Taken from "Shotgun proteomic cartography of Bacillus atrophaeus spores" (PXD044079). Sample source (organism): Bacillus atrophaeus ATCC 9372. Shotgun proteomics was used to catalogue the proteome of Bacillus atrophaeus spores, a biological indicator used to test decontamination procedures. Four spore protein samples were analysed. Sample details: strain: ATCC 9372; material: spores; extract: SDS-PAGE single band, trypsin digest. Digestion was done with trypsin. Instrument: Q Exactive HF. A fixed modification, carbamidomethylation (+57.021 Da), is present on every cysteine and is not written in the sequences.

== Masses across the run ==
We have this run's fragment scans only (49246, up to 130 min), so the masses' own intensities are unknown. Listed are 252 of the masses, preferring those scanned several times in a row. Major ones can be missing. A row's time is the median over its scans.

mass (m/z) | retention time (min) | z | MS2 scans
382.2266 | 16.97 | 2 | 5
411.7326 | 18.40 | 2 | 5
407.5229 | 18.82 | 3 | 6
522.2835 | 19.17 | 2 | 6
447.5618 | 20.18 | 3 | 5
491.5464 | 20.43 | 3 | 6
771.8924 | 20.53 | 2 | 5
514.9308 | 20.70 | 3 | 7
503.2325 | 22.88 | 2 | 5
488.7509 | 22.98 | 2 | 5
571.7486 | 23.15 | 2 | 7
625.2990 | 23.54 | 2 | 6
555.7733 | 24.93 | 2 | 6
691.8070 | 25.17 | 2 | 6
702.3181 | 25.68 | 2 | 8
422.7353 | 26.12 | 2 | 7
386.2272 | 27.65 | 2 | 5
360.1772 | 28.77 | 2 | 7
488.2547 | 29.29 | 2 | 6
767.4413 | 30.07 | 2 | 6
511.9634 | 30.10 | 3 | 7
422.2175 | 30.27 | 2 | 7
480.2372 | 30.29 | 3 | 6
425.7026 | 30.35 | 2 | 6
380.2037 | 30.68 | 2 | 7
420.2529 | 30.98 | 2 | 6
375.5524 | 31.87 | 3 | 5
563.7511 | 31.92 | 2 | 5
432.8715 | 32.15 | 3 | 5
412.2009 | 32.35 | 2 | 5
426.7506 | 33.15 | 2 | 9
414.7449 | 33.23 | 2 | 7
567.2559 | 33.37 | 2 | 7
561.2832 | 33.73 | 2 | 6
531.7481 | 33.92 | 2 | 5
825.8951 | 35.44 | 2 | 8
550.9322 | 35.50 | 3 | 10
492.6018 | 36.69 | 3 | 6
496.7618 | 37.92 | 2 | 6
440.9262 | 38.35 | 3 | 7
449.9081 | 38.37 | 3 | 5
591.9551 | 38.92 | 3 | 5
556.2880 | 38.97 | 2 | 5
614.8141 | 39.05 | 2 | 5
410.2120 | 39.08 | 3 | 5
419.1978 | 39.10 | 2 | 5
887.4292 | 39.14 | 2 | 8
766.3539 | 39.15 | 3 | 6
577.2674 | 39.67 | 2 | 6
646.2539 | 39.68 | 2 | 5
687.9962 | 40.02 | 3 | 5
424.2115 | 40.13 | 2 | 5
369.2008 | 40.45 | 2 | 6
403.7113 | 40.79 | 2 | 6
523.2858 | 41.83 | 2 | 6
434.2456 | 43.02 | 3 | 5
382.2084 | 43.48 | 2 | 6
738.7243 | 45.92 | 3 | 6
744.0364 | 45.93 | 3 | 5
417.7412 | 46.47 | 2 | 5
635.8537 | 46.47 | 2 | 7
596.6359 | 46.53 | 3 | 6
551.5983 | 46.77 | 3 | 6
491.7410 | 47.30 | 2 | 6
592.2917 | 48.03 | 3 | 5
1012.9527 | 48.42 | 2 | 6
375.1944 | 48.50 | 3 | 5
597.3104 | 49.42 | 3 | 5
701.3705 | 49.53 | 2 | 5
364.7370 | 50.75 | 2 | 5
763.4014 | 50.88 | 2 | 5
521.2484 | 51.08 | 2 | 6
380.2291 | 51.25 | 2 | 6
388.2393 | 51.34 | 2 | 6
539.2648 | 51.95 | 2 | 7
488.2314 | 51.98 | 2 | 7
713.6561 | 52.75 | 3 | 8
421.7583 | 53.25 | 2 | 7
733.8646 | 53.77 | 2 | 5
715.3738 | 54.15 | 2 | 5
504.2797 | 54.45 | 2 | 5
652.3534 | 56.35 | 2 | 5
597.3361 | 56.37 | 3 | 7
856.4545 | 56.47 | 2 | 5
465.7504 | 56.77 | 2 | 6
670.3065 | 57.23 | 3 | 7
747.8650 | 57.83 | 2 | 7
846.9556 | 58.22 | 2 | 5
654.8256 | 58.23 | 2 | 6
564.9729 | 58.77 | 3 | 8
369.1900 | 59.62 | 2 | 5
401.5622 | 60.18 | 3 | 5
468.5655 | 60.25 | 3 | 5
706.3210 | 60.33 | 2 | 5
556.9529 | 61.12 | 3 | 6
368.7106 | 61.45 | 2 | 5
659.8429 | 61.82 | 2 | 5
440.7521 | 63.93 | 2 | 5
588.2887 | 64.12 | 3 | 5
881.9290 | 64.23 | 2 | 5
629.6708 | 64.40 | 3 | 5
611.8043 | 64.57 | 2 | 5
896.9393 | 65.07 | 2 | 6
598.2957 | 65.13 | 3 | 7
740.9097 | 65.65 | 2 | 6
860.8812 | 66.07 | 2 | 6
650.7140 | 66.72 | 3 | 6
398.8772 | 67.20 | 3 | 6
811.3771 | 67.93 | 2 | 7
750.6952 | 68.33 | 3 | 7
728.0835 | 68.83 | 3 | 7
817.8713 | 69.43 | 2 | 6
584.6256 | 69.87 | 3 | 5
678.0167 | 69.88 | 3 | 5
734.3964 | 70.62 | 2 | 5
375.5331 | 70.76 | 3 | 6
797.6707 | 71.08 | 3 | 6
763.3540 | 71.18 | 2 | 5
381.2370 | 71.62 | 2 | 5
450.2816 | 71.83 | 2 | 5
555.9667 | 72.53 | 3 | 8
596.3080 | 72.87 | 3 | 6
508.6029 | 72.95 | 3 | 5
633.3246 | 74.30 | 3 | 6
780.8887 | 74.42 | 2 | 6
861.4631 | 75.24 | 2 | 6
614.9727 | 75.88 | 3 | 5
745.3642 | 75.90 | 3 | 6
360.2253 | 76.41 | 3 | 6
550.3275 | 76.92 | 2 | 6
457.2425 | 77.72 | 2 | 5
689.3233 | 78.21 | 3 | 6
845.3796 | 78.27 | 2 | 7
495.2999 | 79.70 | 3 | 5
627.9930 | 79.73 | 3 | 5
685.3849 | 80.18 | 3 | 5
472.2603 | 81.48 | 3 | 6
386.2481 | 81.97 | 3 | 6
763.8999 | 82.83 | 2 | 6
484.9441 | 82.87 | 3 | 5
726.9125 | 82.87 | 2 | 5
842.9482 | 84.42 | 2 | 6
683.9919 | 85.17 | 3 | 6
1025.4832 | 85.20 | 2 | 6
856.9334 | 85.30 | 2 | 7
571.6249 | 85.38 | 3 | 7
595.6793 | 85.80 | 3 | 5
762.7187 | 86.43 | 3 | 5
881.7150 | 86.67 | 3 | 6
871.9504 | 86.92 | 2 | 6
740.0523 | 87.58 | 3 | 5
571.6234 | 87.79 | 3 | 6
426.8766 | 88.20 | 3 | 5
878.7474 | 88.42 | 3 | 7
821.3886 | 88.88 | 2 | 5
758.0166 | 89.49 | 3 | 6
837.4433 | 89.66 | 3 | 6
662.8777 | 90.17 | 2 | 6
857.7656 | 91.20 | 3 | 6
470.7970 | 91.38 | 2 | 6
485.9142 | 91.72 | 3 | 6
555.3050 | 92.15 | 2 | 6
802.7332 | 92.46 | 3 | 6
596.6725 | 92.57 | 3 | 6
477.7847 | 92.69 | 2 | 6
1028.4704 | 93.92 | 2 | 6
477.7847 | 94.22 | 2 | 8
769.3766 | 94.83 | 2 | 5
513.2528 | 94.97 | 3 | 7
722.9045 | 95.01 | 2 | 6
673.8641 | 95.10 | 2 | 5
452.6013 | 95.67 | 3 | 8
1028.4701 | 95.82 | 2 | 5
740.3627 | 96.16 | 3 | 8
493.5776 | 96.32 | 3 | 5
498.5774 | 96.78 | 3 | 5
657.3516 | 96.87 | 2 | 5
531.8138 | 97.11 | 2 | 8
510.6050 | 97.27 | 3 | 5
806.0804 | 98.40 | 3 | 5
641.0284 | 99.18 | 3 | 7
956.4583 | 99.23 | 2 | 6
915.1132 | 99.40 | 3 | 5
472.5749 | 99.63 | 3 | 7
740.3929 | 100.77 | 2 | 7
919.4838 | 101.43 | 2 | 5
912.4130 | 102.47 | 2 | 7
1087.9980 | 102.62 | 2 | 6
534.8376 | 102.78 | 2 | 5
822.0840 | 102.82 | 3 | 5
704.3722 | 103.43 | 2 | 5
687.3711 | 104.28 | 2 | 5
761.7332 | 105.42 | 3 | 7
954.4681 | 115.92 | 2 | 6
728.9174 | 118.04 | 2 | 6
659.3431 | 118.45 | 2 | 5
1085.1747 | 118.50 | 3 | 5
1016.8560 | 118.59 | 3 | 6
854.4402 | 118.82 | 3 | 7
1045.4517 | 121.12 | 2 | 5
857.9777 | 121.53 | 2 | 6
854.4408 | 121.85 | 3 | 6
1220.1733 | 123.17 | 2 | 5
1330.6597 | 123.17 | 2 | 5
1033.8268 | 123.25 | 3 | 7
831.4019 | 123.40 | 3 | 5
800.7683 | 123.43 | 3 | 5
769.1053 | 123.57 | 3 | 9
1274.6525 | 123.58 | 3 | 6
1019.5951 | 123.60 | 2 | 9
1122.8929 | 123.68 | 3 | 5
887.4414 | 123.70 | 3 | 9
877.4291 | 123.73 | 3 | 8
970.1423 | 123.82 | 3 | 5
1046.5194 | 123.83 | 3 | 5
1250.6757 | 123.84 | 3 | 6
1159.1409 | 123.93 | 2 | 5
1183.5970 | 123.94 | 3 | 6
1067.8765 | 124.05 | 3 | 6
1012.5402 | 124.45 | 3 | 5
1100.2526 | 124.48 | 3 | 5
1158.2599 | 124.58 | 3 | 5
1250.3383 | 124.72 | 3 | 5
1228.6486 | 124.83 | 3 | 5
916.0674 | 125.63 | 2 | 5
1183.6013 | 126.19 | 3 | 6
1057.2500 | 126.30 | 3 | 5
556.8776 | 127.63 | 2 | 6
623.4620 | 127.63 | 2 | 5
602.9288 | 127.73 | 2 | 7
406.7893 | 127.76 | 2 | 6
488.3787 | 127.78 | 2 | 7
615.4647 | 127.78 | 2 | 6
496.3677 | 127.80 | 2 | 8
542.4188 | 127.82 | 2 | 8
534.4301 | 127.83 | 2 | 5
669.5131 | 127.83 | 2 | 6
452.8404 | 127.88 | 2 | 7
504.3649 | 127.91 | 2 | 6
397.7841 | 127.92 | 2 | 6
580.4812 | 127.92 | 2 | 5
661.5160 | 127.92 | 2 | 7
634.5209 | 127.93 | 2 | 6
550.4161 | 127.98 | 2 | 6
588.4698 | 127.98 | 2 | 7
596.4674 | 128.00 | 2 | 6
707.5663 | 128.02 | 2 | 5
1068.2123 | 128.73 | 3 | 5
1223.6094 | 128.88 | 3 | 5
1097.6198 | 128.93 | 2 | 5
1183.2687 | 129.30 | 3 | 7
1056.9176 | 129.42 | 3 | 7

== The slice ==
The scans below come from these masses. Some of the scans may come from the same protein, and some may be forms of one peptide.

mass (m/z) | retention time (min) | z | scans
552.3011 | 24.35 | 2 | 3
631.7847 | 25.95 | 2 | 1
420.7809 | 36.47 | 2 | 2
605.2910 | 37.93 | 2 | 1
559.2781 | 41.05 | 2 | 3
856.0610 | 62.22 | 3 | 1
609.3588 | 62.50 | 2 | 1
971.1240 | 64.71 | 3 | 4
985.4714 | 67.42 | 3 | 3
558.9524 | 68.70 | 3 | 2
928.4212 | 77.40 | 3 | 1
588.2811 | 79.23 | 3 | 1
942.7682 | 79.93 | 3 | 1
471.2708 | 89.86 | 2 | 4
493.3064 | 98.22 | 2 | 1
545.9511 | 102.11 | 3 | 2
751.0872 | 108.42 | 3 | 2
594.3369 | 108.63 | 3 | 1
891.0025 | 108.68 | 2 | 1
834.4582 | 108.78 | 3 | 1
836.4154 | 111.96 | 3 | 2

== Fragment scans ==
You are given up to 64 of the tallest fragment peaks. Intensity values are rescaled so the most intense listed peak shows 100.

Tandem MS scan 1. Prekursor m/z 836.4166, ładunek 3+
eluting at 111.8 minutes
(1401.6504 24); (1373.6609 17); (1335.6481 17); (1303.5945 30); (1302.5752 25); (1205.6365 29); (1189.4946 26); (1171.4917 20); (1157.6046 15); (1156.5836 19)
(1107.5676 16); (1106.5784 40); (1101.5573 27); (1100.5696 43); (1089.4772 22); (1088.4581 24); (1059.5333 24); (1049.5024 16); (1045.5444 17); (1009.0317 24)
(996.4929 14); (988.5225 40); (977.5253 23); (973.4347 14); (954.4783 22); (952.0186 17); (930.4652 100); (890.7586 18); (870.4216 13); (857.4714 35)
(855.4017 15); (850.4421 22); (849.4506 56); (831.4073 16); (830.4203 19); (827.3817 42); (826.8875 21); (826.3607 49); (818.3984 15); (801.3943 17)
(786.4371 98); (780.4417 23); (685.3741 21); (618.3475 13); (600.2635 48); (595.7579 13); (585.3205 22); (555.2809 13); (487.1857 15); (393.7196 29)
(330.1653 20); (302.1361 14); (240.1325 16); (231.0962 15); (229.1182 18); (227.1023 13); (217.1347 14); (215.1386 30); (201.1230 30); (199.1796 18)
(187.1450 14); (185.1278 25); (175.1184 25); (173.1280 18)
Fragment annotation:
m/z 330.1653: internal DTL
m/z 487.1857: b4
m/z 600.2635: b5
m/z 826.3607: b7
m/z 830.4203: parent-H2O+++
m/z 849.4506: y7
m/z 954.4783: y16++
m/z 973.4347: b8
m/z 977.5253: y8
m/z 1059.5333: y18++
m/z 1088.4581: b9
m/z 1106.5784: y9
m/z 1171.4917: b10-H2O
m/z 1189.4946: b10
m/z 1205.6365: y10
m/z 1302.5752: b11
m/z 1373.6609: a12
m/z 1401.6504: b12
Match: M(ox)LED(-h2o)LPEFDTLVEKGEFQQIK
Certainty: 80%
Alternatives: M(ox)LE(-h2o)DLPEFDTLVEKGEFQQIK (confidence 5%)
Too few site-determining ions to place the modification firmly.
Protein: Metal-dependent carboxypeptidase (BATR1942_08895, A0ABN3ZD92)

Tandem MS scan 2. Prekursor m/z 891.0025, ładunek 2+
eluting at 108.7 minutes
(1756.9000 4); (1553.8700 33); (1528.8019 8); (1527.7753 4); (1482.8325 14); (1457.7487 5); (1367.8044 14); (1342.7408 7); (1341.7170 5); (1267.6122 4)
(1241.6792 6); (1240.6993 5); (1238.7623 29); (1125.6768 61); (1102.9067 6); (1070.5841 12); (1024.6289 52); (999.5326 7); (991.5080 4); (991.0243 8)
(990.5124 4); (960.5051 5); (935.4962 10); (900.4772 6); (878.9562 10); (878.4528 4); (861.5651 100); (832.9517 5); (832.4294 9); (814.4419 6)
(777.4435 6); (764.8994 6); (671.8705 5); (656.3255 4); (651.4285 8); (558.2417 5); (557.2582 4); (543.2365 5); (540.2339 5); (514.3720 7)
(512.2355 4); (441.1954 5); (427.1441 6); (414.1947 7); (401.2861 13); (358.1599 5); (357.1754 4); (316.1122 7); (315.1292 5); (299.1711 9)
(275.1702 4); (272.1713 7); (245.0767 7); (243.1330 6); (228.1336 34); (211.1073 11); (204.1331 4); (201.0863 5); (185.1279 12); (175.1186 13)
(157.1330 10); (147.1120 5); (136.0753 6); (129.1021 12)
Fragment annotation:
m/z 136.0753: imm Y
m/z 175.1186: y1
m/z 211.1073: b2-NH3
m/z 228.1336: b2
m/z 243.1330: internal EL
m/z 245.0767: internal DE
m/z 299.1711: b3
m/z 315.1292: internal QAD
m/z 316.1122: internal ADE
m/z 358.1599: internal DEL
m/z 401.2861: y3
m/z 414.1947: b4
m/z 514.3720: y4
m/z 543.2365: b5
m/z 651.4285: y5
m/z 656.3255: b6
m/z 777.4435: y13++
m/z 832.9517: y14-NH3++
m/z 861.5651: y7
m/z 1024.6289: y8
m/z 1125.6768: y9
m/z 1238.7623: y10
m/z 1367.8044: y11
m/z 1482.8325: y12
m/z 1553.8700: y13
Match: VQADELTYPLHIIIR
Certainty: 99%
Protein: Metal-dependent carboxypeptidase (BATR1942_08895, A0ABN3ZD92)

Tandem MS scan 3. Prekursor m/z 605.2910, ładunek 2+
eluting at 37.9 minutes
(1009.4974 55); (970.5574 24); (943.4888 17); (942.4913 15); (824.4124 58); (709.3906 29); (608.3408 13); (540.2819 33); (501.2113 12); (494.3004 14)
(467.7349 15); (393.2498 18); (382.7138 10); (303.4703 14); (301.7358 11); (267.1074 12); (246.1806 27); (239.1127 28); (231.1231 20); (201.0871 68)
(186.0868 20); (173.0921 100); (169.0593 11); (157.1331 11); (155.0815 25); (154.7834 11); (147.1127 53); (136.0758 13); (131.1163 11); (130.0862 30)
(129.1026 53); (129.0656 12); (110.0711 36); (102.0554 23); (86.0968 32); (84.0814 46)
Fragment annotation:
m/z 84.0814: imm K-NH3
m/z 102.0554: imm E
m/z 129.1026: y1-H2O
m/z 130.0862: y1-NH3
m/z 147.1127: y1
m/z 173.0921: a2
m/z 186.0868: internal GQ
m/z 201.0871: b2
m/z 246.1806: y2
m/z 393.2498: y3
m/z 467.7349: y8-H2O++
m/z 494.3004: y4
m/z 608.3408: y5
m/z 709.3906: y6
m/z 824.4124: y7
m/z 1009.4974: y9
Match: AEGQDTNTFVK
Certainty: 99%
Protein: Oxidoreductase (BATR1942_14520, A0ABM5M0Z2)

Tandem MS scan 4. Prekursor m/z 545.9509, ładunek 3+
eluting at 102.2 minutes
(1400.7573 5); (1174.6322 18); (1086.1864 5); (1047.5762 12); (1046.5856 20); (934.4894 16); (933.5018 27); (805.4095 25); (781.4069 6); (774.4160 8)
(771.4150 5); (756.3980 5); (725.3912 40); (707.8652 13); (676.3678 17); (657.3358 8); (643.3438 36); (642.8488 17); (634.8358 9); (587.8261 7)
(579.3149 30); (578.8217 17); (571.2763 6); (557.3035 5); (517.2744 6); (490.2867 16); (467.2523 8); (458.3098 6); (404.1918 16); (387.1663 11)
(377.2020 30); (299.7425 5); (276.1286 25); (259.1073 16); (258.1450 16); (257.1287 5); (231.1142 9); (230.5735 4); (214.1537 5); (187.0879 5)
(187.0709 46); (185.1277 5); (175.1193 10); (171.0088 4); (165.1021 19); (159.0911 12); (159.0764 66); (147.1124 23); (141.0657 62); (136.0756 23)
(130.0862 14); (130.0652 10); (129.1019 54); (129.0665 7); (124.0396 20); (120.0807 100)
Fragment annotation:
m/z 120.0807: imm F
m/z 129.1019: y1-H2O
m/z 130.0862: y1-NH3
m/z 147.1124: y1
m/z 159.0764: a2
m/z 159.0911: imm W
m/z 187.0709: b2
m/z 258.1450: y2-H2O
m/z 377.2020: y3
m/z 404.1918: internal FQQ
m/z 467.2523: y7++
m/z 490.2867: y4
m/z 517.2744: internal FQQI
m/z 557.3035: internal IKEW
m/z 578.8217: y9-H2O++
m/z 579.3149: y9-NH3++
m/z 587.8261: y9++
m/z 642.8488: y10-H2O++
m/z 643.3438: y10-NH3++
m/z 676.3678: y5
m/z 725.3912: y11++
m/z 805.4095: y6
m/z 933.5018: y7
m/z 1046.5856: y8
Match: GEFQQIKEWLTEK
Certainty: 99%
Protein: Metal-dependent carboxypeptidase (BATR1942_08895, A0ABN3ZD92)

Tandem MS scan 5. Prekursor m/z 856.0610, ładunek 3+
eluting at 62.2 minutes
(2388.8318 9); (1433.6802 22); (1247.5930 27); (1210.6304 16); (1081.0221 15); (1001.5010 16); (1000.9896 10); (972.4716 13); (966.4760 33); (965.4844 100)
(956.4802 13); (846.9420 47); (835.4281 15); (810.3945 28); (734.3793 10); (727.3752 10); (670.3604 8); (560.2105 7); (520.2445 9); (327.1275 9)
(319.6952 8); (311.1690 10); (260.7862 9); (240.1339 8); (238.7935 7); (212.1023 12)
Fragment annotation: nothing assigned
Match: none found

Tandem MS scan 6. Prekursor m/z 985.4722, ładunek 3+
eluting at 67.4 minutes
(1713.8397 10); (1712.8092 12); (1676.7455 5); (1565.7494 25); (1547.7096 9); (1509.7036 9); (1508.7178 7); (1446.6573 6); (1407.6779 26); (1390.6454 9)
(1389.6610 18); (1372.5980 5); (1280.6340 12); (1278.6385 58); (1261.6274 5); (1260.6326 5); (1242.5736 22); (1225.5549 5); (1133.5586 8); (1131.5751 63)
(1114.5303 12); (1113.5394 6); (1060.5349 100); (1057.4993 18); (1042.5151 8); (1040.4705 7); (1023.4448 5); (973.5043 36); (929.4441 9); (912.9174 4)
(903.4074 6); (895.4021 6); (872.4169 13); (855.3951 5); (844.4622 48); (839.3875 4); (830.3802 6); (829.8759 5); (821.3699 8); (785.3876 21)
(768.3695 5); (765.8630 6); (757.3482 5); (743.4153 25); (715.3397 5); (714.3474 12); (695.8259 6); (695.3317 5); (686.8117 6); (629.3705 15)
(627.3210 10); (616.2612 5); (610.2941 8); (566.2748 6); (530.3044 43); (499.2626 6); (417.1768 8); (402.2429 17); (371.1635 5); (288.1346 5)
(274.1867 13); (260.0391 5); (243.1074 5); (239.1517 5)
Fragment annotation:
m/z 239.1517: b2-H2O
m/z 243.1074: internal QN
m/z 274.1867: y2
m/z 371.1635: internal QNQ
m/z 402.2429: y3
m/z 499.2626: b4
m/z 530.3044: y4
m/z 610.2941: b5-NH3
m/z 627.3210: b5
m/z 629.3705: y5
m/z 686.8117: b13-NH3++
m/z 695.3317: b13++
m/z 695.8259: y12-NH3++
m/z 714.3474: b6
m/z 743.4153: y6
m/z 768.3695: b7-NH3
m/z 785.3876: b7
m/z 829.8759: b16-H2O++
m/z 830.3802: b16-NH3++
m/z 844.4622: y7
m/z 855.3951: b8-NH3
m/z 872.4169: b8
m/z 903.4074: b17-H2O++
m/z 929.4441: b9
m/z 973.5043: y8
m/z 1040.4705: b10-NH3
m/z 1042.5151: y9-H2O
m/z 1057.4993: b10
m/z 1060.5349: y9
m/z 1114.5303: b11
m/z 1131.5751: y10
m/z 1225.5549: b12-NH3
m/z 1242.5736: b12
m/z 1260.6326: y11-H2O
m/z 1261.6274: y11-NH3
m/z 1278.6385: y11
m/z 1372.5980: b13-NH3
m/z 1389.6610: b13
m/z 1390.6454: b26++
m/z 1407.6779: y12
m/z 1446.6573: b14
m/z 1508.7178: y13
m/z 1547.7096: b15
m/z 1565.7494: y14
m/z 1676.7455: b16
m/z 1712.8092: y15
Match: KQNQQSASGQGQFGTEFASETNVQQVR
Certainty: 99%
Protein: Small, acid-soluble spore protein gamma-type (BATR1942_01900, A0ABN3Z8U3)

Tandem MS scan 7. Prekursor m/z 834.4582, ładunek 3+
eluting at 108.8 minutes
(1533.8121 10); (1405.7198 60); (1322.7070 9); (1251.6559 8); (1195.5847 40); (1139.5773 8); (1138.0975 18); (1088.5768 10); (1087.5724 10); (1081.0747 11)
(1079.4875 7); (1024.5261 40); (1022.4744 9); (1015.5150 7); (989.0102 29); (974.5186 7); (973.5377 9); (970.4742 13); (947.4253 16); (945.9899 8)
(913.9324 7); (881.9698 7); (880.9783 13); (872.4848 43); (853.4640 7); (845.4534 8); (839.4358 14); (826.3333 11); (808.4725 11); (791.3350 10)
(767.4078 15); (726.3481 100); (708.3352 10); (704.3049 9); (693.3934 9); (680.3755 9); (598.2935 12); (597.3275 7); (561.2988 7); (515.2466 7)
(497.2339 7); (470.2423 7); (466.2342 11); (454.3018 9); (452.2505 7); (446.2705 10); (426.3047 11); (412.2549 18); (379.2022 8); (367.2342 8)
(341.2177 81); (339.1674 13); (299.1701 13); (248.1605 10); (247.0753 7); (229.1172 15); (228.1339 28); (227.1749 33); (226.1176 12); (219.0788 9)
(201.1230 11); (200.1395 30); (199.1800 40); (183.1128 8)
Fragment annotation:
m/z 199.1800: a2
m/z 200.1395: internal LN-CO
m/z 219.0788: internal SM
m/z 226.1176: internal PQ
m/z 227.1749: b2
m/z 228.1339: internal LN
m/z 248.1605: y2
m/z 299.1701: internal NIA
m/z 341.2177: b3
m/z 379.2022: y3
m/z 412.2549: internal LNIA
m/z 426.3047: a4
m/z 454.3018: b4
m/z 466.2342: y4
m/z 470.2423: internal LPQM
m/z 598.2935: y10++
m/z 680.3755: internal PLPQMI
m/z 708.3352: y6-H2O
m/z 726.3481: y6
m/z 767.4078: y13++
m/z 839.4358: y7
m/z 845.4534: y15++
m/z 880.9783: y16++
m/z 970.4742: y8
m/z 989.0102: y18++
m/z 1015.5150: y19-H2O++
m/z 1024.5261: y19++
m/z 1081.0747: y20++
m/z 1138.0975: y21++
m/z 1195.5847: y10
m/z 1405.7198: y12
m/z 1533.8121: y13
Match: ILNIASEAGVKPLPQMIPYSMTK
Certainty: 99%
Protein: Oxidoreductase (BATR1942_14520, A0ABM5M0Z2)

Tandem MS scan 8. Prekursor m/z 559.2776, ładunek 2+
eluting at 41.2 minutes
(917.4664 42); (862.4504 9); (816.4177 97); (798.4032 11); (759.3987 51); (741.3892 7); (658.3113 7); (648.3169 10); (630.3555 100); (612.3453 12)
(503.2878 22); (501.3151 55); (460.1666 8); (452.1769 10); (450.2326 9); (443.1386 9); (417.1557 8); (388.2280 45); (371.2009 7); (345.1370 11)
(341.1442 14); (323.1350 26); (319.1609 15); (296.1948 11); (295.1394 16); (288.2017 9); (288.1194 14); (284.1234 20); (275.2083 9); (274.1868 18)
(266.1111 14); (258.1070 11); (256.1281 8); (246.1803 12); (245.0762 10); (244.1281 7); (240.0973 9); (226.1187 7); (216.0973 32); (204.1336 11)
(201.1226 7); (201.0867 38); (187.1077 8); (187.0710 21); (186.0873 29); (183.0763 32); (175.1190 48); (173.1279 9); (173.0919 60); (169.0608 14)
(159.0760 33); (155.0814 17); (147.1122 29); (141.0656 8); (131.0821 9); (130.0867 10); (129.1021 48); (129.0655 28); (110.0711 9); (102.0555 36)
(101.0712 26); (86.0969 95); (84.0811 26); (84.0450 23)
Fragment annotation:
m/z 84.0450: imm E-H2O
m/z 86.0969: imm L/I
m/z 102.0555: a1
m/z 131.0821: internal TG-CO
m/z 141.0656: internal TG-H2O
m/z 159.0760: internal TG
m/z 169.0608: internal GE-H2O
m/z 173.0919: a2
m/z 175.1190: y1
m/z 183.0763: b2-H2O
m/z 187.0710: internal GE
m/z 201.0867: b2
m/z 274.1868: y2
m/z 284.1234: b3-H2O
m/z 288.1194: internal TGE
m/z 341.1442: b4-H2O
m/z 371.2009: y3-NH3
m/z 388.2280: y3
m/z 450.2326: y8-H2O++
m/z 501.3151: y4
m/z 612.3453: y5-H2O
m/z 630.3555: y5
m/z 741.3892: y6-H2O
m/z 759.3987: y6
m/z 798.4032: y7-H2O
m/z 816.4177: y7
m/z 917.4664: y8
Match: EATGEELNVR
Certainty: 99%
Protein: Metal-dependent carboxypeptidase (BATR1942_08895, A0ABN3ZD92)

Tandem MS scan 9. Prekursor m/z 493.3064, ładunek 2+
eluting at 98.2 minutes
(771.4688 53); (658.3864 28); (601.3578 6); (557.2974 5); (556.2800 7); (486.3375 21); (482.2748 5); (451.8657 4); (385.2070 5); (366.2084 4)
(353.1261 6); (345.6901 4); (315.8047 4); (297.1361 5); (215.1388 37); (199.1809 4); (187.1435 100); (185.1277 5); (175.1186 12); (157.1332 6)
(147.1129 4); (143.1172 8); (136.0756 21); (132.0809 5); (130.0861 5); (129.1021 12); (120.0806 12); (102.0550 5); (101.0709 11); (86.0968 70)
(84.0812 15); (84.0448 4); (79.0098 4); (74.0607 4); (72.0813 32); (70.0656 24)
Fragment annotation:
m/z 72.0813: imm V
m/z 74.0607: a1
m/z 86.0968: imm L/I
m/z 175.1186: y1
m/z 187.1435: a2
m/z 215.1388: b2
m/z 385.2070: internal LGDV
m/z 486.3375: y4
m/z 601.3578: y5
m/z 658.3864: y6
m/z 771.4688: y7
Match: TLLGDVLVR
Certainty: 99%
Protein: 4'-phosphopantetheinyl transferase (BATR1942_20460, A0ABM5M4B3)

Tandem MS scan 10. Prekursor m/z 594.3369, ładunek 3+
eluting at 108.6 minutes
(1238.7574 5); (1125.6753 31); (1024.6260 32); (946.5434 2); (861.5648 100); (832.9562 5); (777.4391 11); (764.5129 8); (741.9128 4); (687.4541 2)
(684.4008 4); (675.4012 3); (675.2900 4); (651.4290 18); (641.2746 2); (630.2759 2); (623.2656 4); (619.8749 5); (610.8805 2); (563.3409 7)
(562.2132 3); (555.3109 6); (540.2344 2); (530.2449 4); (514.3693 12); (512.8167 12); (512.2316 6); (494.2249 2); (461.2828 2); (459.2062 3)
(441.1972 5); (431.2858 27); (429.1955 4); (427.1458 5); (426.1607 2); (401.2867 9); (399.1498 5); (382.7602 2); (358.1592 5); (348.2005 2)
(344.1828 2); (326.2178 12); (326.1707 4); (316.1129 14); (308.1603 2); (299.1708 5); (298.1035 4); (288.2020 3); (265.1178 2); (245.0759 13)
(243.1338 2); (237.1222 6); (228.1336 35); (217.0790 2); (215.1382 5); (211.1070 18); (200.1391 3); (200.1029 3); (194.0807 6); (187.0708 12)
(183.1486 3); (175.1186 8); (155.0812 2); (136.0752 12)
Same neutral mass as scan 2, in a different charge state and at about the same time. Recurring here: that scan's y3, y4, y5, y7, y8, y9, y10 and y13++.
Fragment annotation:
m/z 136.0752: imm Y
m/z 175.1186: y1
m/z 187.0708: internal AD
m/z 200.1029: internal QA
m/z 200.1391: a2
m/z 211.1070: b2-NH3
m/z 215.1382: internal LT
m/z 217.0790: internal DE-CO
m/z 228.1336: b2
m/z 237.1222: internal TY-CO
m/z 243.1338: internal EL
m/z 245.0759: internal DE
m/z 265.1178: internal TY
m/z 288.2020: y2
m/z 298.1035: internal ADE-H2O
m/z 299.1708: b3
m/z 316.1129: internal ADE
m/z 326.1707: internal ELT-H2O
m/z 326.2178: y5++
m/z 344.1828: internal ELT
m/z 348.2005: internal PLH
m/z 358.1592: internal DEL
m/z 382.7602: y6++
m/z 401.2867: y3
m/z 429.1955: internal ADEL
m/z 431.2858: y7++
m/z 459.2062: internal DELT
m/z 461.2828: internal PLHI
m/z 512.8167: y8++
m/z 514.3693: y4
m/z 563.3409: y9++
m/z 610.8805: y10-H2O++
m/z 651.4290: y5
m/z 675.4012: y11-H2O++
m/z 684.4008: y11++
m/z 687.4541: internal PLHIII
m/z 741.9128: y12++
m/z 764.5129: y6
m/z 777.4391: y13++
m/z 832.9562: y14-NH3++
m/z 861.5648: y7
m/z 1024.6260: y8
m/z 1125.6753: y9
m/z 1238.7574: y10
Match: VQADELTYPLHIIIR
Certainty: 99%
Protein: Metal-dependent carboxypeptidase (BATR1942_08895, A0ABN3ZD92)

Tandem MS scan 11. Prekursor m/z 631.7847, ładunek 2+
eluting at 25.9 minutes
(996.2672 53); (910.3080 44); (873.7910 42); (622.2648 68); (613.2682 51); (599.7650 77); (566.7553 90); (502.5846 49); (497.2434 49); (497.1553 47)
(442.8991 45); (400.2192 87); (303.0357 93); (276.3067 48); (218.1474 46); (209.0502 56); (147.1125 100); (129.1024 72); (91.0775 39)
Fragment annotation: nothing assigned
Match: none found

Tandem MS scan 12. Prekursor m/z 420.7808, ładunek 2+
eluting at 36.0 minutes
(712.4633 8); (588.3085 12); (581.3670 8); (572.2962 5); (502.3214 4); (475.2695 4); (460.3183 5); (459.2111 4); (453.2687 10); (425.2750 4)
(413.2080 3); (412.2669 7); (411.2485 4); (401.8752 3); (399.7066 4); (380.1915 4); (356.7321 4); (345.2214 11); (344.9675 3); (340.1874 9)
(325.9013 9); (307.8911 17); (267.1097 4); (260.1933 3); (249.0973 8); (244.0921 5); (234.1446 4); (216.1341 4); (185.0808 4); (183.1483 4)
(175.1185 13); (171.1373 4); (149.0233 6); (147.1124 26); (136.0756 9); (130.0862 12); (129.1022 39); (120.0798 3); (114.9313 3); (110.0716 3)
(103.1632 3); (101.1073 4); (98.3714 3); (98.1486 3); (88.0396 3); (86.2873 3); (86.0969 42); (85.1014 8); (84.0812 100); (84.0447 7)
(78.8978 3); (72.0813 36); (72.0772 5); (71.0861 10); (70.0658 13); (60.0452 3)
Fragment annotation:
m/z 70.0658: imm P
m/z 84.0447: imm E-H2O
m/z 84.0812: imm K-NH3
m/z 86.0969: imm L/I
m/z 101.1073: a1
m/z 129.1022: y1-H2O
m/z 130.0862: y1-NH3
m/z 147.1124: y1
m/z 260.1933: y2
m/z 340.1874: internal PLE
m/z 356.7321: y6++
m/z 412.2669: parent-NH3++
m/z 453.2687: internal PLEI
m/z 502.3214: y4
m/z 581.3670: b5
m/z 712.4633: y6
Match: KPLEIIK
Certainty: 90%
Protein: Metal-dependent carboxypeptidase (BATR1942_08895, A0ABN3ZD92)

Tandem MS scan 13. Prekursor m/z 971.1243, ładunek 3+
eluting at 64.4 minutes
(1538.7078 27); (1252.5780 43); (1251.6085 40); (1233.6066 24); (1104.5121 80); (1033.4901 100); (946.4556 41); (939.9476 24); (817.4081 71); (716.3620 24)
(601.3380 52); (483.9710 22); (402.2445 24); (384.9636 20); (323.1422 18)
Fragment annotation:
m/z 402.2445: y3
m/z 601.3380: y5
m/z 716.3620: y6
m/z 817.4081: y7
m/z 939.9476: b18++
m/z 946.4556: y8
m/z 1033.4901: y9
m/z 1104.5121: y10
m/z 1233.6066: y11-H2O
m/z 1251.6085: y11
m/z 1538.7078: y14
Match: KQNQQSAAGQGQFGTEFASETDAQQVR
Certainty: 90%
Protein: Small, acid-soluble spore protein gamma-type (BATR1942_01900, A0ABN3Z8U3)

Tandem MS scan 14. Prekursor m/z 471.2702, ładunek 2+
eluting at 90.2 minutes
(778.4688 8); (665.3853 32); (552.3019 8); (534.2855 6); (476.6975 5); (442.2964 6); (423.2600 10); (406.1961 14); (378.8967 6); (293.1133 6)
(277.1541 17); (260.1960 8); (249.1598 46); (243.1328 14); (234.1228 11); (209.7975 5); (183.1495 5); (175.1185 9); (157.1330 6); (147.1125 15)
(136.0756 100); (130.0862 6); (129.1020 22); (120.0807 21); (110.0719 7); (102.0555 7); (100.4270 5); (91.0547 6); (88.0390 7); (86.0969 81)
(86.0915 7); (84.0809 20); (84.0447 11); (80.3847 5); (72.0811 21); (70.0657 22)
Fragment annotation:
m/z 84.0447: imm E-H2O
m/z 84.0809: imm K-NH3
m/z 86.0969: imm L/I
m/z 102.0555: imm E
m/z 129.1020: y1-H2O
m/z 130.0862: y1-NH3
m/z 136.0756: imm Y
m/z 147.1125: y1
m/z 243.1328: internal IE
m/z 249.1598: a2
m/z 260.1960: y2
m/z 277.1541: b2
m/z 293.1133: internal EY
m/z 406.1961: internal IEY
m/z 423.2600: y3
m/z 534.2855: y4-H2O
m/z 552.3019: y4
m/z 665.3853: y5
m/z 778.4688: y6
Match: YLIEYLK
Certainty: 99%
Protein: Metal-dependent carboxypeptidase (BATR1942_08895, A0ABN3ZD92)

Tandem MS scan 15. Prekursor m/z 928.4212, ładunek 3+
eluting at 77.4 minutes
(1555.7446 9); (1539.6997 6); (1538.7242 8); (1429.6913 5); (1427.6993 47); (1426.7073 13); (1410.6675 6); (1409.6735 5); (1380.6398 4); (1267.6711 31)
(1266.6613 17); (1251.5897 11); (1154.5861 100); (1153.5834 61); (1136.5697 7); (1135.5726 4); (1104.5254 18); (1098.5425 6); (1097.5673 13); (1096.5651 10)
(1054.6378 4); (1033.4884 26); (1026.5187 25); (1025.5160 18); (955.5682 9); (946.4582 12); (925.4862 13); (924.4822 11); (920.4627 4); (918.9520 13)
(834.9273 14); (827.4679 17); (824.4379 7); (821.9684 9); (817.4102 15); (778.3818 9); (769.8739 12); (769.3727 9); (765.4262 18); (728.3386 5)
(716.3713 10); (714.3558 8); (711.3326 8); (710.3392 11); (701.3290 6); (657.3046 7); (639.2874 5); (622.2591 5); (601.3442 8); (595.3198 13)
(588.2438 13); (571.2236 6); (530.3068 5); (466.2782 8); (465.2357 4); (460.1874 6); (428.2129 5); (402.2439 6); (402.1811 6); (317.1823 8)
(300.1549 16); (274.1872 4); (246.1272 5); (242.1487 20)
Against scan 13, this peptide measures about 128.11 Da lighter. The peaks in common include that scan's y5, y6, y7, y8, y9, y10, y11 and y14.
Fragment annotation:
m/z 274.1872: y2
m/z 402.2439: y3
m/z 530.3068: y4
m/z 601.3442: y5
m/z 639.2874: b6-H2O
m/z 657.3046: b6
m/z 716.3713: y6
m/z 728.3386: b7
m/z 817.4102: y7
m/z 946.4582: y8
m/z 1033.4884: y9
m/z 1104.5254: y10
m/z 1251.5897: y11
m/z 1380.6398: y12
m/z 1538.7242: y14
Match: QNQQSAAGQGQFGTEFASETDAQQVR
Certainty: 99%
Protein: Small, acid-soluble spore protein gamma-type (BATR1942_01900, A0ABN3Z8U3)
Probably co-isolated: GELQCIGATTLDEYRK (2+), giving b3 300.1549, b4 428.2129, y3 466.2782, b5 588.2438, y4 595.3198, b6 701.3290, y7 924.4822, y9 1096.5651, y10 1153.5834, y11 1266.6613, y12 1426.7073

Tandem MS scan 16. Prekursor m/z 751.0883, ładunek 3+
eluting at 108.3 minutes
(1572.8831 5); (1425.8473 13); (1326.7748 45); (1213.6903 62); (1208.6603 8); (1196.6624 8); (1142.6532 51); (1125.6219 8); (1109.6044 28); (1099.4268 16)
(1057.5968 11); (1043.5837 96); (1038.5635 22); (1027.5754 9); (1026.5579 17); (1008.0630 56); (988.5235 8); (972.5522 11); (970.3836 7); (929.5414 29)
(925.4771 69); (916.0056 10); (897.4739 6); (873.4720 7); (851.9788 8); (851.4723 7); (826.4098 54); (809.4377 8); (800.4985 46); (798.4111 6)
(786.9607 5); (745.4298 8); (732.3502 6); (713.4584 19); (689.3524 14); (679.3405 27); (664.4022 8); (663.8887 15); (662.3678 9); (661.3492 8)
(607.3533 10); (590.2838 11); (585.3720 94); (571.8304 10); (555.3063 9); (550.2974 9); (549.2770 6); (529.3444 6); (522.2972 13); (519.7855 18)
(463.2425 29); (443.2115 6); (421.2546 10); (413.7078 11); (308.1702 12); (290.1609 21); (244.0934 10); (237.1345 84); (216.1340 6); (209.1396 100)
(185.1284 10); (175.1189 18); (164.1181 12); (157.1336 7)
Fragment annotation:
m/z 157.1336: internal AL-CO
m/z 175.1189: y1
m/z 185.1284: internal AL
m/z 209.1396: a2
m/z 216.1340: internal SK
m/z 237.1345: b2
m/z 244.0934: internal NE
m/z 290.1609: b3-H2O
m/z 308.1702: b3
m/z 413.7078: b7++
m/z 421.2546: b4
m/z 443.2115: internal ALEE
m/z 463.2425: b8++
m/z 519.7855: b9++
m/z 522.2972: y9++
m/z 550.2974: b5
m/z 555.3063: b10++
m/z 571.8304: y10++
m/z 585.3720: y5
m/z 607.3533: y11++
m/z 663.8887: y12++
m/z 679.3405: b6
m/z 786.9607: y14++
m/z 798.4111: a7
m/z 800.4985: y7
m/z 826.4098: b7
m/z 851.4723: y15++
m/z 851.9788: y15++ M+1
m/z 873.4720: b16-H2O++
m/z 916.0056: y16++
m/z 925.4771: b8
m/z 929.5414: y8
m/z 972.5522: y17++
m/z 1008.0630: y18++
m/z 1026.5579: y9-NH3
m/z 1038.5635: b9
m/z 1043.5837: y9
m/z 1057.5968: y19++
m/z 1109.6044: b10
m/z 1125.6219: y10-NH3
m/z 1142.6532: y10
m/z 1196.6624: y11-NH3
m/z 1208.6603: b11
m/z 1213.6903: y11
m/z 1326.7748: y12
m/z 1425.8473: y13
Match: HVALEEFVLAVNESKPSLIR
Certainty: 99%
Protein: Metal-dependent carboxypeptidase (BATR1942_08895, A0ABN3ZD92)

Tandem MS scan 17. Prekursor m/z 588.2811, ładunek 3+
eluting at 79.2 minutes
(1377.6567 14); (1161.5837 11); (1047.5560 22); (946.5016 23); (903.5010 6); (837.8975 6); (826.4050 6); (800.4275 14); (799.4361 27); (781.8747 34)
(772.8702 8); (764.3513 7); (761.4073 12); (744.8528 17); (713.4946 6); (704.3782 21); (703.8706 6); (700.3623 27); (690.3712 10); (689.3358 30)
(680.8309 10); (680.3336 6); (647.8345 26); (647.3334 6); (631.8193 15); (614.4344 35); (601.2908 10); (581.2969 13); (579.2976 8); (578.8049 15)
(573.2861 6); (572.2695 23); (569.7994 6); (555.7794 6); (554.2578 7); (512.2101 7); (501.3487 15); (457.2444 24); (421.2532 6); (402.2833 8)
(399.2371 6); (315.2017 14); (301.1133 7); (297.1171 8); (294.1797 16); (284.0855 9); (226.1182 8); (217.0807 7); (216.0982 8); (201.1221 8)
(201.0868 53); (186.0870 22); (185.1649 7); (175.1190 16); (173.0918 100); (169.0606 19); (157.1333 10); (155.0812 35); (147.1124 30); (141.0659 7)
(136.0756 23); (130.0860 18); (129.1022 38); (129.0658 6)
Compared with scan 3, this peptide measures about 553.25 Da heavier. The peaks in common include scan 3's b2 and y1. Moved by the same mass: that scan's y2 to 799.4361 (y6 here), y3 to 946.5016 (y7 here), y4 to 1047.5560 (y8 here), y5 to 1161.5837 (y9 here), y7 to 1377.6567 (y11 here).
Fragment annotation:
m/z 129.1022: y1-H2O
m/z 130.0860: y1-NH3
m/z 136.0756: imm Y
m/z 147.1124: y1
m/z 173.0918: a2
m/z 186.0870: internal GQ
m/z 201.0868: b2
m/z 216.0982: internal TN
m/z 217.0807: internal DT
m/z 294.1797: y2
m/z 301.1133: internal GQD
m/z 457.2444: y3
m/z 554.2578: y4-H2O
m/z 572.2695: y4
m/z 581.2969: y9++
m/z 631.8193: y10++
m/z 680.3336: y11-H2O++
m/z 680.8309: y11-NH3++
m/z 689.3358: y11++
m/z 700.3623: y5
m/z 744.8528: y12-NH3++
m/z 772.8702: y13-H2O++
m/z 781.8747: y13++
m/z 799.4361: y6
m/z 837.8975: y14-NH3++
m/z 946.5016: y7
m/z 1047.5560: y8
m/z 1161.5837: y9
m/z 1377.6567: y11
Match: AEGQDTNTFVKDYFK
Certainty: 99%
Protein: Oxidoreductase (BATR1942_14520, A0ABM5M0Z2)

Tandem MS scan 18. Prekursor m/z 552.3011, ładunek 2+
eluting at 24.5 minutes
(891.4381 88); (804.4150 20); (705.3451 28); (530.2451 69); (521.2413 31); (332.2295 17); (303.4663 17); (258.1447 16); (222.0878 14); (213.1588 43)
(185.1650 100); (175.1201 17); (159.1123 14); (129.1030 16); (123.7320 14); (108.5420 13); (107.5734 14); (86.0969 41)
Fragment annotation:
m/z 86.0969: imm L/I
m/z 129.1030: y1-H2O
m/z 185.1650: a2
m/z 213.1588: b2
m/z 258.1447: internal EK
m/z 332.2295: y3
m/z 705.3451: y6
m/z 804.4150: y7
m/z 891.4381: y8
Match: VLSVDEEKGK
Certainty: 90%
Protein: General stress protein 13 (BATR1942_13540, A0ABM5M0H5)

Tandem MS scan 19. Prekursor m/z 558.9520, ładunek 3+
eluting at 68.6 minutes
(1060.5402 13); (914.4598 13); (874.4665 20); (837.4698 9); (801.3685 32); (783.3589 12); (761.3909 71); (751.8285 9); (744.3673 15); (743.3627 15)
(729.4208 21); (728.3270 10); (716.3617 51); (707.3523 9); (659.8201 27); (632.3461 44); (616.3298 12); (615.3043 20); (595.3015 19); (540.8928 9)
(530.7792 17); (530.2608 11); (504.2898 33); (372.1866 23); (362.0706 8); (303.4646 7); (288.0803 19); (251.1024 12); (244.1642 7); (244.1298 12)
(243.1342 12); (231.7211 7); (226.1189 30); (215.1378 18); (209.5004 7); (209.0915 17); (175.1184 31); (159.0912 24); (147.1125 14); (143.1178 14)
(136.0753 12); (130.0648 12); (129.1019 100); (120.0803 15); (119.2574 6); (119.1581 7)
Fragment annotation:
m/z 129.1019: y1-H2O
m/z 147.1125: y1
m/z 159.0912: imm W
m/z 215.1378: internal LE-CO
m/z 226.1189: b2-H2O
m/z 243.1342: internal LE
m/z 244.1298: b2
m/z 372.1866: y6-H2O++
m/z 504.2898: y4
m/z 530.7792: y8++
m/z 595.3015: y9++
m/z 615.3043: b5
m/z 632.3461: y5
m/z 659.8201: y10++
m/z 707.3523: y11-H2O++
m/z 716.3617: y11++
m/z 744.3673: y6-NH3
m/z 761.3909: y6
m/z 783.3589: b6-H2O
m/z 801.3685: b6
m/z 874.4665: y7
m/z 914.4598: b7
m/z 1060.5402: y8
Match: DKLEEWIEQSNRK
Certainty: 99%
Protein: General stress protein 13 (BATR1942_13540, A0ABM5M0H5)

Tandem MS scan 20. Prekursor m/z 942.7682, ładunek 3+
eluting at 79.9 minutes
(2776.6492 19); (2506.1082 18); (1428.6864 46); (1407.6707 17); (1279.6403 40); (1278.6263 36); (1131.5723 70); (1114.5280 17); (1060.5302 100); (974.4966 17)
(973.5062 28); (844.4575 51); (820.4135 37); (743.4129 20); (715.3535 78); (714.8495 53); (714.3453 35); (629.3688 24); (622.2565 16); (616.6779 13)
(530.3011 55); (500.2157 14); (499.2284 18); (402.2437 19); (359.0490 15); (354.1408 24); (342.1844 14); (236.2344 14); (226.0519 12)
Compared with scan 6, the neutral mass is about 128.11 Da lighter. Shared peaks include scan 6's y5, y6, y7, y8, y9, y10, y11 and y12.
Fragment annotation:
m/z 354.1408: b3-NH3
m/z 402.2437: y3
m/z 499.2284: b4
m/z 530.3011: y4
m/z 629.3688: y5
m/z 743.4129: y6
m/z 844.4575: y7
m/z 973.5062: y8
m/z 1060.5302: y9
m/z 1114.5280: y10-NH3
m/z 1131.5723: y10
m/z 1278.6263: y11
m/z 1279.6403: y11 M+1
m/z 1407.6707: y12
Match: QNQQSASGQGQFGTEFASETNVQQVR
Certainty: 90%
Protein: Small, acid-soluble spore protein gamma-type (BATR1942_01900, A0ABN3Z8U3)

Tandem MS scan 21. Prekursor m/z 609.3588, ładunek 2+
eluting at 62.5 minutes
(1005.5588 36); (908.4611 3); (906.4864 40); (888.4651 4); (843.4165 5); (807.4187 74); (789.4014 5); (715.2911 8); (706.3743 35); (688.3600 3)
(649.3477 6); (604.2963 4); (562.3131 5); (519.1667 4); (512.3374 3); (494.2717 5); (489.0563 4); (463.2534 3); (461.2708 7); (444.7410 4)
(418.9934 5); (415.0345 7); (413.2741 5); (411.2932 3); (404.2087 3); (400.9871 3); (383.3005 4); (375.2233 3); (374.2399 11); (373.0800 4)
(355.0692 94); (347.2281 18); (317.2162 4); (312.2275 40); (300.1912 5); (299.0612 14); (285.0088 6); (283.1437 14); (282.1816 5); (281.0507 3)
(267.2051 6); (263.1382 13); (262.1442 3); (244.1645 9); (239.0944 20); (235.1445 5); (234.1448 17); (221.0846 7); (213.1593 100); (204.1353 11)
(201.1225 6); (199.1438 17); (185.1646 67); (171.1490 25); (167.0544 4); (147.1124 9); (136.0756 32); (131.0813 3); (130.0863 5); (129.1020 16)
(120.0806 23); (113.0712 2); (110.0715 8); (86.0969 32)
Fragment annotation:
m/z 86.0969: imm L/I
m/z 129.1020: y1-H2O
m/z 130.0863: y1-NH3
m/z 147.1124: y1
m/z 171.1490: internal VV-CO
m/z 185.1646: a2
m/z 199.1438: internal VV
m/z 201.1225: internal VT
m/z 204.1353: y2
m/z 213.1593: b2
m/z 300.1912: y3-NH3
m/z 312.2275: b3
m/z 317.2162: y3
m/z 374.2399: y4
m/z 383.3005: a4
m/z 404.2087: y9++
m/z 411.2932: b4
m/z 444.7410: y10-H2O++
m/z 461.2708: y5
m/z 494.2717: y11-H2O++
m/z 512.3374: b5
m/z 562.3131: y6
m/z 649.3477: y7
m/z 688.3600: y8-H2O
m/z 706.3743: y8
m/z 789.4014: y9-H2O
m/z 807.4187: y9
m/z 888.4651: y10-H2O
m/z 906.4864: y10
m/z 1005.5588: y11
Match: LVVVTGSTSGIGK
Certainty: 99%
Protein: Oxidoreductase (BATR1942_14520, A0ABM5M0Z2)

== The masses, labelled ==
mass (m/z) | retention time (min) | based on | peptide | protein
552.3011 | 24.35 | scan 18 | VLSVDEEKGK | General stress protein 13 (A0ABM5M0H5)
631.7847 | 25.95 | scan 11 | unlabelled | -
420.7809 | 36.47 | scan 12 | KPLEIIK | Metal-dependent carboxypeptidase (A0ABN3ZD92)
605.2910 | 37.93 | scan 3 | AEGQDTNTFVK | Oxidoreductase (A0ABM5M0Z2)
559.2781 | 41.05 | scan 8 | EATGEELNVR | Metal-dependent carboxypeptidase (A0ABN3ZD92)
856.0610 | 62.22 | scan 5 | unlabelled | -
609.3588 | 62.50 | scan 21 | LVVVTGSTSGIGK | Oxidoreductase (A0ABM5M0Z2)
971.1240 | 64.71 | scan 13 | KQNQQSAAGQGQFGTEFASETDAQQVR | Small, acid-soluble spore protein gamma-type (A0ABN3Z8U3)
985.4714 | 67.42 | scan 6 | KQNQQSASGQGQFGTEFASETNVQQVR | Small, acid-soluble spore protein gamma-type (A0ABN3Z8U3)
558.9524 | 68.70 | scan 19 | DKLEEWIEQSNRK | General stress protein 13 (A0ABM5M0H5)
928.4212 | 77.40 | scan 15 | QNQQSAAGQGQFGTEFASETDAQQVR | Small, acid-soluble spore protein gamma-type (A0ABN3Z8U3)
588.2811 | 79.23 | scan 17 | AEGQDTNTFVKDYFK | Oxidoreductase (A0ABM5M0Z2)
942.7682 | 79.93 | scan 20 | QNQQSASGQGQFGTEFASETNVQQVR | Small, acid-soluble spore protein gamma-type (A0ABN3Z8U3)
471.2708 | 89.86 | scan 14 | YLIEYLK | Metal-dependent carboxypeptidase (A0ABN3ZD92)
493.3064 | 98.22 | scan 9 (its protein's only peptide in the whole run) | TLLGDVLVR | 4'-phosphopantetheinyl transferase (A0ABM5M4B3) (rests on one peptide)
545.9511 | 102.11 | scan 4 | GEFQQIKEWLTEK | Metal-dependent carboxypeptidase (A0ABN3ZD92)
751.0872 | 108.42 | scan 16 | HVALEEFVLAVNESKPSLIR | Metal-dependent carboxypeptidase (A0ABN3ZD92)
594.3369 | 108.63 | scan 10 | VQADELTYPLHIIIR | Metal-dependent carboxypeptidase (A0ABN3ZD92)
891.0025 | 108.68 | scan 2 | VQADELTYPLHIIIR | Metal-dependent carboxypeptidase (A0ABN3ZD92)
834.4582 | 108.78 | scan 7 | ILNIASEAGVKPLPQMIPYSMTK | Oxidoreductase (A0ABM5M0Z2)
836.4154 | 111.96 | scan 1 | M(ox)LED(-h2o)LPEFDTLVEKGEFQQIK (site uncertain) | Metal-dependent carboxypeptidase (A0ABN3ZD92)

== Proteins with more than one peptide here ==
- Scans 1, 2, 4, 8, 10, 12, 14 and 16: 7 peptides of Metal-dependent carboxypeptidase (BATR1942_08895, A0ABN3ZD92). These scans cover residues 329-363, 434-460 and 469-492 of its 501 residues.
- Scans 3, 7, 17 and 21: 4 peptides of Oxidoreductase (BATR1942_14520, A0ABM5M0Z2). These scans cover residues 9-21, 136-158 and 202-216 of its 263 residues.
- Scans 6, 13, 15 and 20: 4 peptides of Small, acid-soluble spore protein gamma-type (BATR1942_01900, A0ABN3Z8U3). These scans cover residues 15-68 of its 82 residues.
- Scans 18 and 19: 2 peptides of General stress protein 13 (BATR1942_13540, A0ABM5M0H5). These scans cover residues 62-71 and 113-125 of its 130 residues.